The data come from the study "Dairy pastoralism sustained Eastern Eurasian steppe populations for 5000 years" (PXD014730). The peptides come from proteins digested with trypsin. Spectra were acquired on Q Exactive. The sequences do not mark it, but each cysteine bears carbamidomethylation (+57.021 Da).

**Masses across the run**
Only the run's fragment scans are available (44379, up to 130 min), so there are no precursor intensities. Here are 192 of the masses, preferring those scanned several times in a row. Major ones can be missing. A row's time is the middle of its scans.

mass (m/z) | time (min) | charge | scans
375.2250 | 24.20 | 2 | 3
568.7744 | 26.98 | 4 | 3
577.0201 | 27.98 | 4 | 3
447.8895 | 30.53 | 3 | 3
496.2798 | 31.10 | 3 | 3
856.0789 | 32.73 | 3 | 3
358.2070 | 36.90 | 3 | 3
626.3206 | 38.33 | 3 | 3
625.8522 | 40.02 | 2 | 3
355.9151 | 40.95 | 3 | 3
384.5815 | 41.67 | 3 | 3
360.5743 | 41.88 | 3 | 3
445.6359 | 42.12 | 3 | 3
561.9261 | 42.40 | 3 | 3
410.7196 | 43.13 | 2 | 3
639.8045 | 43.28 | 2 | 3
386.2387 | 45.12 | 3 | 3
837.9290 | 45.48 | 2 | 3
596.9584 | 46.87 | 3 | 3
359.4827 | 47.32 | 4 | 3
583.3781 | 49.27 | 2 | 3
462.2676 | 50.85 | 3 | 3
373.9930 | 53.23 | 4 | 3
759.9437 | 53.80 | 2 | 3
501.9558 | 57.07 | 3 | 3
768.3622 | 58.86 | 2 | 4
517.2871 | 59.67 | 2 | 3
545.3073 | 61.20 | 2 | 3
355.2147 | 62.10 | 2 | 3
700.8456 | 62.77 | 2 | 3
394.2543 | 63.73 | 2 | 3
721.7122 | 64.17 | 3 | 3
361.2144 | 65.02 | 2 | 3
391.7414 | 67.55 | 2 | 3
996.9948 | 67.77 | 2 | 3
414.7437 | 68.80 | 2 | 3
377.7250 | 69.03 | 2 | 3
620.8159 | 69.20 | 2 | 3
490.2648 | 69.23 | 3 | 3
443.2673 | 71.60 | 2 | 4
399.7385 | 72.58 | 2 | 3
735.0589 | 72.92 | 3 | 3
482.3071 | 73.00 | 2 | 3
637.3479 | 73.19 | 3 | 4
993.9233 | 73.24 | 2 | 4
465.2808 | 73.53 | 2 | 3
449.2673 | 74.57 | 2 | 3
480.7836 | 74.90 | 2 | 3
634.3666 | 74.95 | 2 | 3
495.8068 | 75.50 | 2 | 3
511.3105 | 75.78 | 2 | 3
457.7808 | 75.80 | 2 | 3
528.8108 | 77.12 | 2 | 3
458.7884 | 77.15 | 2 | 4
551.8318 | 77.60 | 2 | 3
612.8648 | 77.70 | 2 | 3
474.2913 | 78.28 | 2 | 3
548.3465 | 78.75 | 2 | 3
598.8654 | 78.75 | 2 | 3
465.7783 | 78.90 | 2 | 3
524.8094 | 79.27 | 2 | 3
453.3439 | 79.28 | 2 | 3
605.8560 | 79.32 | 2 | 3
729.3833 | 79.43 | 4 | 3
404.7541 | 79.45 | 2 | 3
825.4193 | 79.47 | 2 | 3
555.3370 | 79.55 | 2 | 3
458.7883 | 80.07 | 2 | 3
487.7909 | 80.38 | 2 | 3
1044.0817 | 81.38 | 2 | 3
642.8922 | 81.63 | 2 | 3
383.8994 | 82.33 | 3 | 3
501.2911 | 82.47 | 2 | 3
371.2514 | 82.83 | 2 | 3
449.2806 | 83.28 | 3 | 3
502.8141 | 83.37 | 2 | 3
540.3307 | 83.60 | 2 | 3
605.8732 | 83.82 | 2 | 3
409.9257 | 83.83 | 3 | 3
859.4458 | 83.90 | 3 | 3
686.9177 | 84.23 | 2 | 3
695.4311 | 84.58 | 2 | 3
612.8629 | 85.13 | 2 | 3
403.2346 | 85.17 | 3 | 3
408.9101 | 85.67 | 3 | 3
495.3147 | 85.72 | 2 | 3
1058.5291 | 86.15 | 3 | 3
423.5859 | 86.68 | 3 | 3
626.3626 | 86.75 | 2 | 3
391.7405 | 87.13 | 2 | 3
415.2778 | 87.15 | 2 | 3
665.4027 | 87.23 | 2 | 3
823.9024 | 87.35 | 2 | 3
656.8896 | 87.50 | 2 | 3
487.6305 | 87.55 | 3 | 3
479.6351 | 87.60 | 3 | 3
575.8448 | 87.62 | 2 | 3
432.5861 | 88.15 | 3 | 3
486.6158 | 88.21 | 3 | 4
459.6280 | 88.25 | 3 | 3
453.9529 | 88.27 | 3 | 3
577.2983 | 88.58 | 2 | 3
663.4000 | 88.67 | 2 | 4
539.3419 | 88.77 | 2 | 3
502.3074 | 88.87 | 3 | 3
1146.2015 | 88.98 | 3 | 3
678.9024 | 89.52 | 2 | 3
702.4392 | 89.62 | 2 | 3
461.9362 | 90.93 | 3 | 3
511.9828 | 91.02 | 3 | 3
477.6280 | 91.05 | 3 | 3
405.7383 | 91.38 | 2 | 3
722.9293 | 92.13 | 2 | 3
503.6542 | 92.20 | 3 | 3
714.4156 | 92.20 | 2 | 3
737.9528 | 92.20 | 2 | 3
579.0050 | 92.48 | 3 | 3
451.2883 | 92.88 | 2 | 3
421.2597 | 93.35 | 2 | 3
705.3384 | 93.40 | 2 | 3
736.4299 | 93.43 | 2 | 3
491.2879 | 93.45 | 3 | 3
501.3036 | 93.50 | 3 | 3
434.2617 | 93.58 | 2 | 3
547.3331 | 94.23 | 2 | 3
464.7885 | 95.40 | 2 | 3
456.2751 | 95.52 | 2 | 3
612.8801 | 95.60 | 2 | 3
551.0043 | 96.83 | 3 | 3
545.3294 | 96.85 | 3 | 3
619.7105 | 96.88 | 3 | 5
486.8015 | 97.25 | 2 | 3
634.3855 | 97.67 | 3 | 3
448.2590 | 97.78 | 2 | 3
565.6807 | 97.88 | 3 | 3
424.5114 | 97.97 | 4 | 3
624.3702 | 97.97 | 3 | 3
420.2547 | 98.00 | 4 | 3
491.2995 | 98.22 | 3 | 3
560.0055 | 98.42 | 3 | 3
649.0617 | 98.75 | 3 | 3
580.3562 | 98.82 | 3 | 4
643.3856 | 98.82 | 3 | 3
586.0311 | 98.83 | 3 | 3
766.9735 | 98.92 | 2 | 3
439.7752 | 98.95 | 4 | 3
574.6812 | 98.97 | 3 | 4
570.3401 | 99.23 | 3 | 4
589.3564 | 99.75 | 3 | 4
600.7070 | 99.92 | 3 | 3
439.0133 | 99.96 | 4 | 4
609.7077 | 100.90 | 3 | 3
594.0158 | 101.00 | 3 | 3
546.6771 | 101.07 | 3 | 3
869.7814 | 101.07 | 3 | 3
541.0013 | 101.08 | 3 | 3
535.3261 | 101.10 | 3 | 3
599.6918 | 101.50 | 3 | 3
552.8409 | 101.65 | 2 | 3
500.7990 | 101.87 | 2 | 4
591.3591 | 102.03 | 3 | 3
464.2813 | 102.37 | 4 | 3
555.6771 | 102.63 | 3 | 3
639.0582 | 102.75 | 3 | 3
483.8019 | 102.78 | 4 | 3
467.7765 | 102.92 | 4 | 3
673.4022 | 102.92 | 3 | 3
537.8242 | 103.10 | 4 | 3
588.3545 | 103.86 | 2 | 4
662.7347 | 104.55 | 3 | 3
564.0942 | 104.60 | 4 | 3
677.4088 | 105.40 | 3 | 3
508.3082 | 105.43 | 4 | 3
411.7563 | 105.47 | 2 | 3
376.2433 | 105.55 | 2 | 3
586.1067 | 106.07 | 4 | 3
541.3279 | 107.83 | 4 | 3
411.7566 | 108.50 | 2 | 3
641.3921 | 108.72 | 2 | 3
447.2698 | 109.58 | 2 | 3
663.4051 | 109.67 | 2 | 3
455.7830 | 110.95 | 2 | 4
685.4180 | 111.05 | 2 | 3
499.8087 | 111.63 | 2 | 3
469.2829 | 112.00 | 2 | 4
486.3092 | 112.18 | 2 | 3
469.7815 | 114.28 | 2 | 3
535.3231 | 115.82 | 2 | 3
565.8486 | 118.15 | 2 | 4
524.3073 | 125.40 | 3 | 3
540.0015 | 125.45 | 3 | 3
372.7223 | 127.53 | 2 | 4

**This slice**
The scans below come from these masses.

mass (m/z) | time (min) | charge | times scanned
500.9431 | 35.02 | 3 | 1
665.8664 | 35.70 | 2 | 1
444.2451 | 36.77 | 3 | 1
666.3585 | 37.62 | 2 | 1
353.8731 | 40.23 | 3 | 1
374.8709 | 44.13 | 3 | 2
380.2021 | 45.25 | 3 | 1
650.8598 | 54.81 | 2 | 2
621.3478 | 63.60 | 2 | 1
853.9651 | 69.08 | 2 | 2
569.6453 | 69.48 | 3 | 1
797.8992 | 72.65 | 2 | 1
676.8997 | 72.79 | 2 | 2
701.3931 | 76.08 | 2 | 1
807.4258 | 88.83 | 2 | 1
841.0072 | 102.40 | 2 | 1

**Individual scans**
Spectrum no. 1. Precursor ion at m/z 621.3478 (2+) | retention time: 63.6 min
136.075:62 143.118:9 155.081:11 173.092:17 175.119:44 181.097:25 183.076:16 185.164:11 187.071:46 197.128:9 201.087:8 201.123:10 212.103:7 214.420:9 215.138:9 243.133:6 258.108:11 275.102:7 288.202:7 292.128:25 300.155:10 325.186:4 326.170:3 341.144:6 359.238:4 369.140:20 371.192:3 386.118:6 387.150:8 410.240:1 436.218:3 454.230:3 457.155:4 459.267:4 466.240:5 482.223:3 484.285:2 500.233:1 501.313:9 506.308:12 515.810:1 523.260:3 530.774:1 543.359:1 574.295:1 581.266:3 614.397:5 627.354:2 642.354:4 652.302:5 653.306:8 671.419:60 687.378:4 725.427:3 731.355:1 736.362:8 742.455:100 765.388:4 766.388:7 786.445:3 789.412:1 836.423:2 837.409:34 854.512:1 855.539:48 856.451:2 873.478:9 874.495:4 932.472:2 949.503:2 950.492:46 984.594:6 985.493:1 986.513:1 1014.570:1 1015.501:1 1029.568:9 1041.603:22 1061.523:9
Top candidate: EAGQ(+0.98)IAGLNVLR (0.99)
Peak annotations: 175.12 is y(1) | 288.20 is y(2) | 501.31 is y(4) | 614.40 is y(5) | 671.42 is y(6) | 742.46 is y(7) | 855.54 is y(8) | 1041.60 is y(10) | 201.09 is b(2) | 258.11 is b(3) | 387.15 is b(4) | 500.23 is b(5) | 484.29 is y(4)-NH3 | 725.43 is y(7)-NH3 | 183.08 is b(2)-H2O | 369.14 is b(4)-H2O | 482.22 is b(5)-H2O | 837.41 is b(9)-H2O | 173.09 is a(2) | 187.07 is int(GQ(+0.98)) | 215.14 is int(Q(+0.98)I-CO) | 243.13 is int(Q(+0.98)I) | 300.16 is int(GQ(+0.98)I) | 371.19 is int(AGQ(+0.98)I)

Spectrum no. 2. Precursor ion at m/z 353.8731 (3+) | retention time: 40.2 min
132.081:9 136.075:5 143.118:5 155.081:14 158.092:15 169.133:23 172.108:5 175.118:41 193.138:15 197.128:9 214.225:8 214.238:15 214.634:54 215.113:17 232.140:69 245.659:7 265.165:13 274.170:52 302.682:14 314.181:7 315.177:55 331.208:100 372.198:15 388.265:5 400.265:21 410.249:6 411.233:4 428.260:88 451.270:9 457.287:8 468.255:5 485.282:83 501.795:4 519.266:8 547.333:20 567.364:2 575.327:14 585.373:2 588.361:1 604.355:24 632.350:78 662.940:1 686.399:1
Top candidate: GTRIFGPVGR (0.99)
Peak annotations: 175.12 is y(1) | 232.14 is y(2) | 331.21 is y(3) | 485.28 is y(5) | 451.27 is y(8)^2 | 501.80 is y(9)^2 | 315.18 is b(3) | 158.09 is b(3)^2 | 428.26 is b(4) | 214.63 is b(4)^2 | 575.33 is b(5) | 632.35 is b(6) | 215.11 is y(2)-NH3 | 314.18 is y(3)-NH3 | 468.26 is y(5)-NH3 | 410.25 is b(4)-H2O | 411.23 is b(4)-NH3 | 400.27 is a(4) | 547.33 is a(5) | 604.36 is a(6) | 155.08 is int(GP) | 169.13 is int(PV-CO) | 197.13 is int(PV)

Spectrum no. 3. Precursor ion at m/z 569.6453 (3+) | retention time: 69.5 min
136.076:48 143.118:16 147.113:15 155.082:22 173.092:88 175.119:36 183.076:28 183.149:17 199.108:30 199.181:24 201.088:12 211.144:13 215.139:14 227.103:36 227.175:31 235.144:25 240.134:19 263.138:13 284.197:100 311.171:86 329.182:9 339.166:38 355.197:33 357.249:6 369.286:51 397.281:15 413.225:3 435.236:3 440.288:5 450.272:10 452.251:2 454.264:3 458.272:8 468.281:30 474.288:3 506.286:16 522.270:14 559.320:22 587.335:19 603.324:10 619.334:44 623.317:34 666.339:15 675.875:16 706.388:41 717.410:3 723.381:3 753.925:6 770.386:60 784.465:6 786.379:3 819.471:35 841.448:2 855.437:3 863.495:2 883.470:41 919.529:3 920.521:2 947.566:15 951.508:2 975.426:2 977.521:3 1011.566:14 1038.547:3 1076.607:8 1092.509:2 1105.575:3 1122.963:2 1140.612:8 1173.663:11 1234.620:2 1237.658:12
Top candidate: EAGVLPEKLFTSM(+15.99)LR (0.99)
Peak annotations: 175.12 is y(1) | 435.24 is y(3) | 522.27 is y(4) | 623.32 is y(5) | 770.39 is y(6) | 883.47 is y(7) | 1011.57 is y(8) | 506.29 is y(8)^2 | 1140.61 is y(9) | 1237.66 is y(10) | 619.33 is y(10)^2 | 675.88 is y(11)^2 | 753.93 is y(13)^2 | 201.09 is b(2) | 458.27 is y(4)-CH4SO | 559.32 is y(5)-CH4SO | 706.39 is y(6)-CH4SO | 819.47 is y(7)-CH4SO | 947.57 is y(8)-CH4SO | 474.29 is y(8)-CH4SO^2 | 1076.61 is y(9)-CH4SO | 1173.66 is y(10)-CH4SO | 587.34 is y(10)-CH4SO^2 | 183.08 is b(2)-H2O | 339.17 is b(4)-H2O | 452.25 is b(5)-H2O | 919.53 is b(9)-H2O | 173.09 is a(2) | 355.20 is int(PEK) | 468.28 is int(LPEK)

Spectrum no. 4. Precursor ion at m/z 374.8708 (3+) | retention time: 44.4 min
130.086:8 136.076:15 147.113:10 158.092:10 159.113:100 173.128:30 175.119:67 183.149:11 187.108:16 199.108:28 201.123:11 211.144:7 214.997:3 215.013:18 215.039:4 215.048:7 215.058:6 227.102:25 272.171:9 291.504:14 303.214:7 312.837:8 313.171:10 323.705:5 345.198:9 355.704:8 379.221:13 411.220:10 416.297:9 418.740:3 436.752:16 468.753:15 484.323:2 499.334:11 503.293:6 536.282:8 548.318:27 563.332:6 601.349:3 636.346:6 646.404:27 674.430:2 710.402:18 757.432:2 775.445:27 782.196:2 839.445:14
Top candidate: SVPEFM(+15.99)LKR (0.99)
Peak annotations: 175.12 is y(1) | 303.21 is y(2) | 416.30 is y(3) | 563.33 is y(4) | 710.40 is y(5) | 355.70 is y(5)^2 | 839.45 is y(6) | 468.75 is y(7)^2 | 312.84 is y(7)^3 | 187.11 is b(2) | 158.09 is y(1)-NH3 | 499.33 is y(4)-CH4SO | 646.40 is y(5)-CH4SO | 323.71 is y(5)-CH4SO^2 | 775.45 is y(6)-CH4SO | 411.22 is y(6)-H2O^2 | 436.75 is y(7)-CH4SO^2 | 159.11 is a(2) | 199.11 is int(PE-CO) | 227.10 is int(PE)

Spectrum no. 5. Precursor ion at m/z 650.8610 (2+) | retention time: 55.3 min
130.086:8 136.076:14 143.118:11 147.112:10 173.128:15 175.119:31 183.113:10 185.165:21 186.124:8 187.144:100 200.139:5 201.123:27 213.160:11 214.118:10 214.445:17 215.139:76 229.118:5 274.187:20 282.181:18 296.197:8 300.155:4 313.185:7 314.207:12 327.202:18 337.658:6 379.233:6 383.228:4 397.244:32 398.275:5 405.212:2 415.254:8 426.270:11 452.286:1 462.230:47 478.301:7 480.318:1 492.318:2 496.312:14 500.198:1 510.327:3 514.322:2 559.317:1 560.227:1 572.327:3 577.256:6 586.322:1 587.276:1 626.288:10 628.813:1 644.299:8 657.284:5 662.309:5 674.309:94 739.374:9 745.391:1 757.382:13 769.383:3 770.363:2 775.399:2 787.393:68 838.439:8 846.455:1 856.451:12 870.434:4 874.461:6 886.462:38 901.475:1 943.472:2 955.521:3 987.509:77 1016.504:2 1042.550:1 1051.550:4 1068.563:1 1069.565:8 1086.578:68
Top candidate: TIVTVLPDTGER (0.99)
Peak annotations: 175.12 is y(1) | 462.23 is y(4) | 577.26 is y(5) | 674.31 is y(6) | 337.66 is y(6)^2 | 787.39 is y(7) | 886.46 is y(8) | 987.51 is y(9) | 1086.58 is y(10) | 215.14 is b(2) | 314.21 is b(3) | 415.25 is b(4) | 514.32 is b(5) | 560.23 is y(5)-NH3 | 657.28 is y(6)-NH3 | 769.38 is y(7)-H2O | 770.36 is y(7)-NH3 | 1068.56 is y(10)-H2O | 296.20 is b(3)-H2O | 397.24 is b(4)-H2O | 496.31 is b(5)-H2O | 187.14 is a(2) | 173.13 is int(VT-CO) | 183.11 is int(VT-H2O) | 185.17 is int(IV-CO) | 201.12 is int(VT) | 213.16 is int(IV) | 500.20 is int(PDTGE)

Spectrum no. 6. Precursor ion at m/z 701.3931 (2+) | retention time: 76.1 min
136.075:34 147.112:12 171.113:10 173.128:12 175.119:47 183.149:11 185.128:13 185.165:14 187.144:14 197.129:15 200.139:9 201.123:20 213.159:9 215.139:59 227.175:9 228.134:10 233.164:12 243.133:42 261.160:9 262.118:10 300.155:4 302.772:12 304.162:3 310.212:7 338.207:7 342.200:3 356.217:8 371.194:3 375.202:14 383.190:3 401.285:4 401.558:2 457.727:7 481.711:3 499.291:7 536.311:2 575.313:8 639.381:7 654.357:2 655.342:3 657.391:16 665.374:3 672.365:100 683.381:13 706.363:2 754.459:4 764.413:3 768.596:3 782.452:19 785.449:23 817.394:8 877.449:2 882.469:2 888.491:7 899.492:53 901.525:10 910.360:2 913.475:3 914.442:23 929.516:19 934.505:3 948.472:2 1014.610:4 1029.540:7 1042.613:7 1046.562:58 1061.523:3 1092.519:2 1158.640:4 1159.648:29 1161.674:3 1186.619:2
Top candidate: EIIFNLPATVER (0.98)
Peak annotations: 175.12 is y(1) | 304.16 is y(2) | 575.31 is y(5) | 672.37 is y(6) | 785.45 is y(7) | 899.49 is y(8) | 1046.56 is y(9) | 1159.65 is y(10) | 243.13 is b(2) | 356.22 is b(3) | 654.36 is y(6)-H2O | 655.34 is y(6)-NH3 | 882.47 is y(8)-NH3 | 1029.54 is y(9)-NH3 | 338.21 is b(3)-H2O | 215.14 is a(2) | 173.13 is int(TV-CO) | 200.14 is int(NL-CO) | 201.12 is int(TV) | 227.18 is int(II) | 228.13 is int(NL) | 233.16 is int(IF-CO) | 261.16 is int(IF) | 262.12 is int(FN) | 375.20 is int(IFN)

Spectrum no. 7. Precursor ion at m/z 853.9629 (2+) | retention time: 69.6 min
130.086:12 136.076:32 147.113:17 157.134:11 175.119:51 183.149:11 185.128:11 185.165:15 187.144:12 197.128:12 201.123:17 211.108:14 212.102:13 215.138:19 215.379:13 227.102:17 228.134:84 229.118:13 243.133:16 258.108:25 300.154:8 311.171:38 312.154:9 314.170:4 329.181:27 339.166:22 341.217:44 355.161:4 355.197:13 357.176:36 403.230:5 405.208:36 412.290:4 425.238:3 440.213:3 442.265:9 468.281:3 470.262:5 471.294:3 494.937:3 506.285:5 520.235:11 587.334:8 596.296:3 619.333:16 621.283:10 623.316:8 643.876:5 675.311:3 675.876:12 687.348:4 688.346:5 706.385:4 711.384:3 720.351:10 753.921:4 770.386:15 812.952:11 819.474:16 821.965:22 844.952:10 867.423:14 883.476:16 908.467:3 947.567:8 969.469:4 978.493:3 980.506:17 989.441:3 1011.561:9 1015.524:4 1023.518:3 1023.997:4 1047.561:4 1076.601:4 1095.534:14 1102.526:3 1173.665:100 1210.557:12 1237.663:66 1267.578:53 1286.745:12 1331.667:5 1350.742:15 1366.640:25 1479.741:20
The same neutral mass as scan 3, at another charge and at about the same time. Recurring here: that scan's y(6), y(7), y(8), y(8)^2, y(10), y(10)^2, y(11)^2 and y(13)^2.
Top candidate: EAGVLPEKLFTSM(+15.99)LR (0.99)
Peak annotations: 175.12 is y(1) | 623.32 is y(5) | 770.39 is y(6) | 883.48 is y(7) | 1011.56 is y(8) | 506.29 is y(8)^2 | 1237.66 is y(10) | 619.33 is y(10)^2 | 1350.74 is y(11) | 675.88 is y(11)^2 | 753.92 is y(13)^2 | 258.11 is b(3) | 357.18 is b(4) | 470.26 is b(5) | 706.39 is y(6)-CH4SO | 819.47 is y(7)-CH4SO | 947.57 is y(8)-CH4SO | 1173.67 is y(10)-CH4SO | 587.33 is y(10)-CH4SO^2 | 1286.75 is y(11)-CH4SO | 643.88 is y(11)-CH4SO^2 | 339.17 is b(4)-H2O | 329.18 is a(4) | 442.27 is a(5) | 821.97 is parent-CH4SO^2 | 844.95 is parent-H2O^2 | 228.13 is int(AGV) | 341.22 is int(AGVL) | 355.20 is int(PEK) | 468.28 is int(LPEK)

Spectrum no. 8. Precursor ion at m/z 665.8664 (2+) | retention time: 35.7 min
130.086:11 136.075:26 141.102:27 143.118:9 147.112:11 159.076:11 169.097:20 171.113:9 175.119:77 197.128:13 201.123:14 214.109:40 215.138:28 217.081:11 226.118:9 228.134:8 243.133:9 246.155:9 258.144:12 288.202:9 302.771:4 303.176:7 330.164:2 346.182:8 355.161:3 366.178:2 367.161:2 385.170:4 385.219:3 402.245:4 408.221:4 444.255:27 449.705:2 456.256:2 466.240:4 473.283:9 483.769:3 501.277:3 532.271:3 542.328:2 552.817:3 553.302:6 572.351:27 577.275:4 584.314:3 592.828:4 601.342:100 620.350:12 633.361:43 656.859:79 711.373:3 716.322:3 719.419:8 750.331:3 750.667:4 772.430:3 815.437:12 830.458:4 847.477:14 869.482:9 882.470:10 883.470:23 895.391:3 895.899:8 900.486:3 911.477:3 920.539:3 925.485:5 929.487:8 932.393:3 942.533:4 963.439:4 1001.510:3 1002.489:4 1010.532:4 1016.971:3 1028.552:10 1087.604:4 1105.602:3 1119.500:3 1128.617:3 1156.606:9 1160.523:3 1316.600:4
Top candidate: EPTRQVFAVQR (0.99)
Peak annotations: 175.12 is y(1) | 303.18 is y(2) | 402.25 is y(3) | 473.28 is y(4) | 620.35 is y(5) | 719.42 is y(6) | 847.48 is y(7) | 552.82 is y(9)^2 | 601.34 is y(10)^2 | 711.37 is b(6) | 929.49 is b(8) | 1028.55 is b(9) | 1156.61 is b(10) | 385.22 is y(3)-NH3 | 456.26 is y(4)-NH3 | 830.46 is y(7)-NH3 | 1087.60 is y(9)-NH3 | 592.83 is y(10)-NH3^2 | 466.24 is b(4)-H2O | 911.48 is b(8)-H2O | 1010.53 is b(9)-H2O | 1128.62 is a(10) | 656.86 is parent-H2O^2

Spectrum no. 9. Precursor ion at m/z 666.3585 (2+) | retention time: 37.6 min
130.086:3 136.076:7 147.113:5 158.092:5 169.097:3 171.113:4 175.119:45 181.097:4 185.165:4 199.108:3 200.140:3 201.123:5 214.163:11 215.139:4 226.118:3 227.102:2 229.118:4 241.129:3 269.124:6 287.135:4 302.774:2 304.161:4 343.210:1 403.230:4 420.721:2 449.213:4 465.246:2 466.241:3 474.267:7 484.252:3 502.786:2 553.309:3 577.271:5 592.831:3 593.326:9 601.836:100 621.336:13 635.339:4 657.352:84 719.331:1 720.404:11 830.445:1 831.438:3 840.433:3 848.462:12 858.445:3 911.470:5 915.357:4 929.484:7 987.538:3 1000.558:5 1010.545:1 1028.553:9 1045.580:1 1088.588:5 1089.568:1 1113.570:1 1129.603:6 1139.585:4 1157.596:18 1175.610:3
Relative to scan 8, the neutral mass is about 0.98 Da heavier. The peaks in common include that scan's b(8), b(9) and y(1). Moved by the same mass: scan 8's b(10) to 1157.60, y(2) to 304.16, y(3) to 403.23, y(4) to 474.27, y(5) to 621.34.
Top candidate: EPTRQVFAVQ(+0.98)R (0.99)
Peak annotations: 175.12 is y(1) | 304.16 is y(2) | 403.23 is y(3) | 474.27 is y(4) | 621.34 is y(5) | 720.40 is y(6) | 848.46 is y(7) | 502.79 is y(8)^2 | 553.31 is y(9)^2 | 601.84 is y(10)^2 | 227.10 is b(2) | 484.25 is b(4) | 858.45 is b(7) | 929.48 is b(8) | 465.25 is b(8)^2 | 1028.55 is b(9) | 1157.60 is b(10) | 158.09 is y(1)-NH3 | 287.14 is y(2)-NH3 | 831.44 is y(7)-NH3 | 987.54 is y(8)-NH3 | 1088.59 is y(9)-NH3 | 592.83 is y(10)-H2O^2 | 593.33 is y(10)-NH3^2 | 466.24 is b(4)-H2O | 840.43 is b(7)-H2O | 420.72 is b(7)-H2O^2 | 911.47 is b(8)-H2O | 1010.55 is b(9)-H2O | 1139.59 is b(10)-H2O | 199.11 is a(2) | 1000.56 is a(9) | 1129.60 is a(10) | 657.35 is parent-H2O^2 | 171.11 is int(AV) | 201.12 is int(VQ(+0.98)-CO) | 229.12 is int(VQ(+0.98))

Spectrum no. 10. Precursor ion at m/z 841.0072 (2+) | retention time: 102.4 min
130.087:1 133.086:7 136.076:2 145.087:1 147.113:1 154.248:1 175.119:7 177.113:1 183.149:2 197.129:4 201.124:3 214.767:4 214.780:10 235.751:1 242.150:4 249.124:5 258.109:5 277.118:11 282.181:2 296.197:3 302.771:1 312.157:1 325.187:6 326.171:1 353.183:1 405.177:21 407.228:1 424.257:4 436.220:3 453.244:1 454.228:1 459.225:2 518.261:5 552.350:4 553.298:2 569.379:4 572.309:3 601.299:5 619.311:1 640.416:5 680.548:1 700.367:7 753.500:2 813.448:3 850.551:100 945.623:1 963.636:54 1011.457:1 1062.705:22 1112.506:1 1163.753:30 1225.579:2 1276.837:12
Top candidate: FEQLTVLPIAPLLAR (0.99)
Peak annotations: 175.12 is y(1) | 569.38 is y(5) | 640.42 is y(6) | 753.50 is y(7) | 850.55 is y(8) | 963.64 is y(9) | 1062.71 is y(10) | 1163.75 is y(11) | 1276.84 is y(12) | 277.12 is b(2) | 405.18 is b(3) | 518.26 is b(4) | 619.31 is b(5) | 552.35 is y(5)-NH3 | 601.30 is b(5)-H2O | 700.37 is b(6)-H2O | 813.45 is b(7)-H2O | 249.12 is a(2) | 201.12 is int(TV) | 242.15 is int(QL) | 258.11 is int(EQ) | 282.18 is int(PIA)

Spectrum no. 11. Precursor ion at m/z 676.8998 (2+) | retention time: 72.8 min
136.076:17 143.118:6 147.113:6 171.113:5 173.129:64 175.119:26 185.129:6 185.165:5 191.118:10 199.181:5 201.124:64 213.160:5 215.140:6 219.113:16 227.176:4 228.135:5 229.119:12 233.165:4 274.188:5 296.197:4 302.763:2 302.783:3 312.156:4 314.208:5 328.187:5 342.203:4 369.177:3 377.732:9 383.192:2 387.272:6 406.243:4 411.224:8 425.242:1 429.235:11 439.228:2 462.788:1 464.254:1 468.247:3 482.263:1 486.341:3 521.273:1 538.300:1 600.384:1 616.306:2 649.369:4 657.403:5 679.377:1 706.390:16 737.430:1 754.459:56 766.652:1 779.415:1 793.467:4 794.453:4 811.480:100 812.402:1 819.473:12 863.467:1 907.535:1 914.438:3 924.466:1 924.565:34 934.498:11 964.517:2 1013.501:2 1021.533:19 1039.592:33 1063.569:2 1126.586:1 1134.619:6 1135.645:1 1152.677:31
Top candidate: TVLDLGPGNVLVR (0.99)
Peak annotations: 175.12 is y(1) | 274.19 is y(2) | 387.27 is y(3) | 486.34 is y(4) | 600.38 is y(5) | 657.40 is y(6) | 754.46 is y(7) | 377.73 is y(7)^2 | 811.48 is y(8) | 406.24 is y(8)^2 | 924.57 is y(9) | 462.79 is y(9)^2 | 1039.59 is y(10) | 1152.68 is y(11) | 201.12 is b(2) | 314.21 is b(3) | 429.24 is b(4) | 737.43 is y(7)-NH3 | 794.45 is y(8)-NH3 | 907.54 is y(9)-NH3 | 1135.65 is y(11)-NH3 | 296.20 is b(3)-H2O | 411.22 is b(4)-H2O | 173.13 is a(2) | 143.12 is int(LG-CO) | 171.11 is int(LG) | 185.17 is int(VL-CO) | 213.16 is int(VL) | 229.12 is int(LD) | 328.19 is int(VLD) | 342.20 is int(LDL) | 383.19 is int(DLGP)

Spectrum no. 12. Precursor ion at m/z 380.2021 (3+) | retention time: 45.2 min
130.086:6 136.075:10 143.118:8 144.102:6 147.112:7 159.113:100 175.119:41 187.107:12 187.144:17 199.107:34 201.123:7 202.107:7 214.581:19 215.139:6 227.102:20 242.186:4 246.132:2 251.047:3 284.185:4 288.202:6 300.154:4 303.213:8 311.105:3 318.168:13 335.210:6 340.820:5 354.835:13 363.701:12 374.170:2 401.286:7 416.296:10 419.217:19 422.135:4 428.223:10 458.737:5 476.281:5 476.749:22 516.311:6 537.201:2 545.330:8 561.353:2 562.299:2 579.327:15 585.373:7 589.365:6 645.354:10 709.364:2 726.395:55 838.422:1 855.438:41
Compared with scan 4, this peptide measures about 15.99 Da heavier. The peaks in common include scan 4's b(2), y(1), y(2) and y(3). Moved by the same mass, divided by the ion's charge: that scan's y(4) to 579.33, y(5) to 726.40, y(5)^2 to 363.70, y(6) to 855.44, y(7)^2 to 476.75.
Top candidate: SVPEFM(+31.99)LKR (0.90)
Peak annotations: 175.12 is y(1) | 303.21 is y(2) | 416.30 is y(3) | 579.33 is y(4) | 726.40 is y(5) | 363.70 is y(5)^2 | 855.44 is y(6) | 428.22 is y(6)^2 | 476.75 is y(7)^2 | 318.17 is y(7)^3 | 187.11 is b(2) | 562.30 is y(4)-NH3 | 709.36 is y(5)-NH3 | 419.22 is y(6)-H2O^2 | 159.11 is a(2) | 199.11 is int(PE-CO) | 227.10 is int(PE) | 242.19 is int(LK) | 311.11 is int(FM(+31.99)) | 374.17 is int(PEF) | 537.20 is int(PEFM(+31.99))

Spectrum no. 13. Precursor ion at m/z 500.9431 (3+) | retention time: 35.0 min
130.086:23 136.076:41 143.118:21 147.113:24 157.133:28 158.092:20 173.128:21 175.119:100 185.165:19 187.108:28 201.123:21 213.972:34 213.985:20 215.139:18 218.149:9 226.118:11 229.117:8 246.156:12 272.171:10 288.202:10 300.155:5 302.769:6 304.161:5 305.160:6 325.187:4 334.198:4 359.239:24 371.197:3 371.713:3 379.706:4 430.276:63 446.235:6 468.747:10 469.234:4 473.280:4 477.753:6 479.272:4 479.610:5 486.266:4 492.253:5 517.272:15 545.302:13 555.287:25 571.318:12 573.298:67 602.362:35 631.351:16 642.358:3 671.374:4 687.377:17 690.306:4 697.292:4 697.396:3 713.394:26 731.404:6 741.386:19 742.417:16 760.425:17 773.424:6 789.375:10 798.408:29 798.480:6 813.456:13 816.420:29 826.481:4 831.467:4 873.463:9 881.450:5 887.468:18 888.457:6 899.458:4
Top candidate: ERVTSPAGTTAAALR (0.98)
Peak annotations: 175.12 is y(1) | 288.20 is y(2) | 359.24 is y(3) | 430.28 is y(4) | 602.36 is y(6) | 760.43 is y(8) | 831.47 is y(9) | 486.27 is b(4) | 573.30 is b(5) | 741.39 is b(7) | 371.20 is b(7)^2 | 798.41 is b(8) | 899.46 is b(9) | 158.09 is y(1)-NH3 | 742.42 is y(8)-H2O | 371.71 is y(8)-H2O^2 | 813.46 is y(9)-H2O | 555.29 is b(5)-H2O | 881.45 is b(9)-H2O | 545.30 is a(5) | 713.39 is a(7) | 173.13 is int(VT-CO) | 201.12 is int(VT) | 226.12 is int(PAG)
Likely interfering peptide: IAEGLAAAER, charge 2, m/z 500.77; its peaks: 304.16 is y(2) | 446.24 is y(4) | 517.27 is y(5) | 687.38 is y(7) | 816.42 is y(8)

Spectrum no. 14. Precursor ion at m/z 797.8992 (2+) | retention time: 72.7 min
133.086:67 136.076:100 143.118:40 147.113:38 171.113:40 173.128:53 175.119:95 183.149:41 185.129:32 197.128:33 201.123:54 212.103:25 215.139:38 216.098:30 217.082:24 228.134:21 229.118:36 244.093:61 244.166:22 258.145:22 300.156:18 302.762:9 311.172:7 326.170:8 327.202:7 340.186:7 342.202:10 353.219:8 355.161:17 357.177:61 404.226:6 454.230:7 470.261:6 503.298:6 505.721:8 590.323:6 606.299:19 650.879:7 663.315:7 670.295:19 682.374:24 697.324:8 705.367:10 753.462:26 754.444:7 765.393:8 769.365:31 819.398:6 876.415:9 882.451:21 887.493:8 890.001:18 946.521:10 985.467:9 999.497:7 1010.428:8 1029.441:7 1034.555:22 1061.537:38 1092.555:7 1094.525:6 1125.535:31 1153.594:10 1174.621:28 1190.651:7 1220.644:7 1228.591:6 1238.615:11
Top candidate: NELLDQLVYAM(+15.99)GGR (0.85); else another sequence or form (0.15)
Peak annotations: 175.12 is y(1) | 670.30 is y(6) | 769.37 is y(7) | 882.45 is y(8) | 1125.54 is y(10) | 1238.62 is y(11) | 244.09 is b(2) | 357.18 is b(3) | 470.26 is b(4) | 606.30 is y(6)-CH4SO | 705.37 is y(7)-CH4SO | 1061.54 is y(10)-CH4SO | 1174.62 is y(11)-CH4SO | 216.10 is a(2) | 342.20 is int(LLD) | 136.08 is immonium Y

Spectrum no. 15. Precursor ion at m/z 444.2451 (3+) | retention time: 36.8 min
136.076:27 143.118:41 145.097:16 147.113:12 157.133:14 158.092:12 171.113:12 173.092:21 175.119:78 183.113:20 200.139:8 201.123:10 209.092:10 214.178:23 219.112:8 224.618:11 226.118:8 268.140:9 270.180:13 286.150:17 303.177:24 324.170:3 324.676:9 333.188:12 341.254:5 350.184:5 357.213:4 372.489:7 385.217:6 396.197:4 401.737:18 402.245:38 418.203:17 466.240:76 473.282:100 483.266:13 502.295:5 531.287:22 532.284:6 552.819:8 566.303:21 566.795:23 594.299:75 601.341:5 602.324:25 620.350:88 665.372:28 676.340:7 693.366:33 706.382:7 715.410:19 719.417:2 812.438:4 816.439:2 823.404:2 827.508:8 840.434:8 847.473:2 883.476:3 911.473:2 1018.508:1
The same neutral mass as scan 8, in a different charge state. Recurring here: scan 8's y(2), y(3), y(4), y(5), y(6), y(7), y(9)^2 and y(10)^2.
Top candidate: EPTRQVFAVQR (0.99)
Peak annotations: 175.12 is y(1) | 303.18 is y(2) | 402.25 is y(3) | 473.28 is y(4) | 620.35 is y(5) | 719.42 is y(6) | 847.47 is y(7) | 502.30 is y(8)^2 | 552.82 is y(9)^2 | 601.34 is y(10)^2 | 158.09 is y(1)-NH3 | 286.15 is y(2)-NH3 | 385.22 is y(3)-NH3 | 209.09 is b(2)-H2O | 466.24 is b(4)-H2O | 594.30 is b(5)-H2O | 693.37 is b(6)-H2O | 840.43 is b(7)-H2O | 911.47 is b(8)-H2O | 143.12 is int(AV-CO) | 171.11 is int(AV) | 219.11 is int(FA) | 483.27 is int(PTRQ)

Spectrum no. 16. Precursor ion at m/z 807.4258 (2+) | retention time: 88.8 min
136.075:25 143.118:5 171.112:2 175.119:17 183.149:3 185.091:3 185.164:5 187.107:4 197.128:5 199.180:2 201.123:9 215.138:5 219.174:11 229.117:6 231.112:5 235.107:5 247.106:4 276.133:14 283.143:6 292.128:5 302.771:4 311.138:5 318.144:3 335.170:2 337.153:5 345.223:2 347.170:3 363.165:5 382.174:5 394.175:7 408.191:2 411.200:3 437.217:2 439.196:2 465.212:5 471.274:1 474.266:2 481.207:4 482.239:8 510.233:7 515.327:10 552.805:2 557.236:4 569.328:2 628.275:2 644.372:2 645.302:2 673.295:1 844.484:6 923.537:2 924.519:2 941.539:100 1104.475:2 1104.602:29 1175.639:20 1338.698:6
Top candidate: GAFYAYPSIEGLLGR (0.90)
Peak annotations: 175.12 is y(1) | 345.22 is y(3) | 515.33 is y(5) | 644.37 is y(6) | 844.48 is y(8) | 941.54 is y(9) | 471.27 is y(9)^2 | 1104.60 is y(10) | 552.81 is y(10)^2 | 1175.64 is y(11) | 1338.70 is y(12) | 276.13 is b(3) | 439.20 is b(4) | 510.23 is b(5) | 673.30 is b(6) | 924.52 is y(9)-NH3 | 411.20 is a(4) | 482.24 is a(5) | 645.30 is a(6) | 143.12 is int(GL-CO) | 171.11 is int(GL) | 185.09 is int(PS) | 201.12 is int(SI) | 235.11 is int(YA) | 283.14 is int(FY-CO) | 311.14 is int(FY) | 382.17 is int(AFY) | 136.08 is immonium Y

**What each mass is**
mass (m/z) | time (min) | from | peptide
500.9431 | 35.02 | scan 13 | ERVTSPAGTTAAALR
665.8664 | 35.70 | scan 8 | EPTRQVFAVQR
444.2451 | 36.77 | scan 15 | EPTRQVFAVQR
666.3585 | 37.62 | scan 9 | EPTRQVFAVQ(+0.98)R
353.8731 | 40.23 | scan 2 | GTRIFGPVGR
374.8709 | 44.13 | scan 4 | SVPEFM(+15.99)LKR
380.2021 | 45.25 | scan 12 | SVPEFM(+31.99)LKR
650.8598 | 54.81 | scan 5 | TIVTVLPDTGER
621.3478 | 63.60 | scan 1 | EAGQ(+0.98)IAGLNVLR
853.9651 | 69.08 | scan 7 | EAGVLPEKLFTSM(+15.99)LR
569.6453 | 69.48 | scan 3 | EAGVLPEKLFTSM(+15.99)LR
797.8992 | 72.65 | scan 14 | NELLDQLVYAM(+15.99)GGR
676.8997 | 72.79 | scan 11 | TVLDLGPGNVLVR
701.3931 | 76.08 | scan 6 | EIIFNLPATVER
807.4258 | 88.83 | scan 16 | GAFYAYPSIEGLLGR
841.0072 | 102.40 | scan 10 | FEQLTVLPIAPLLAR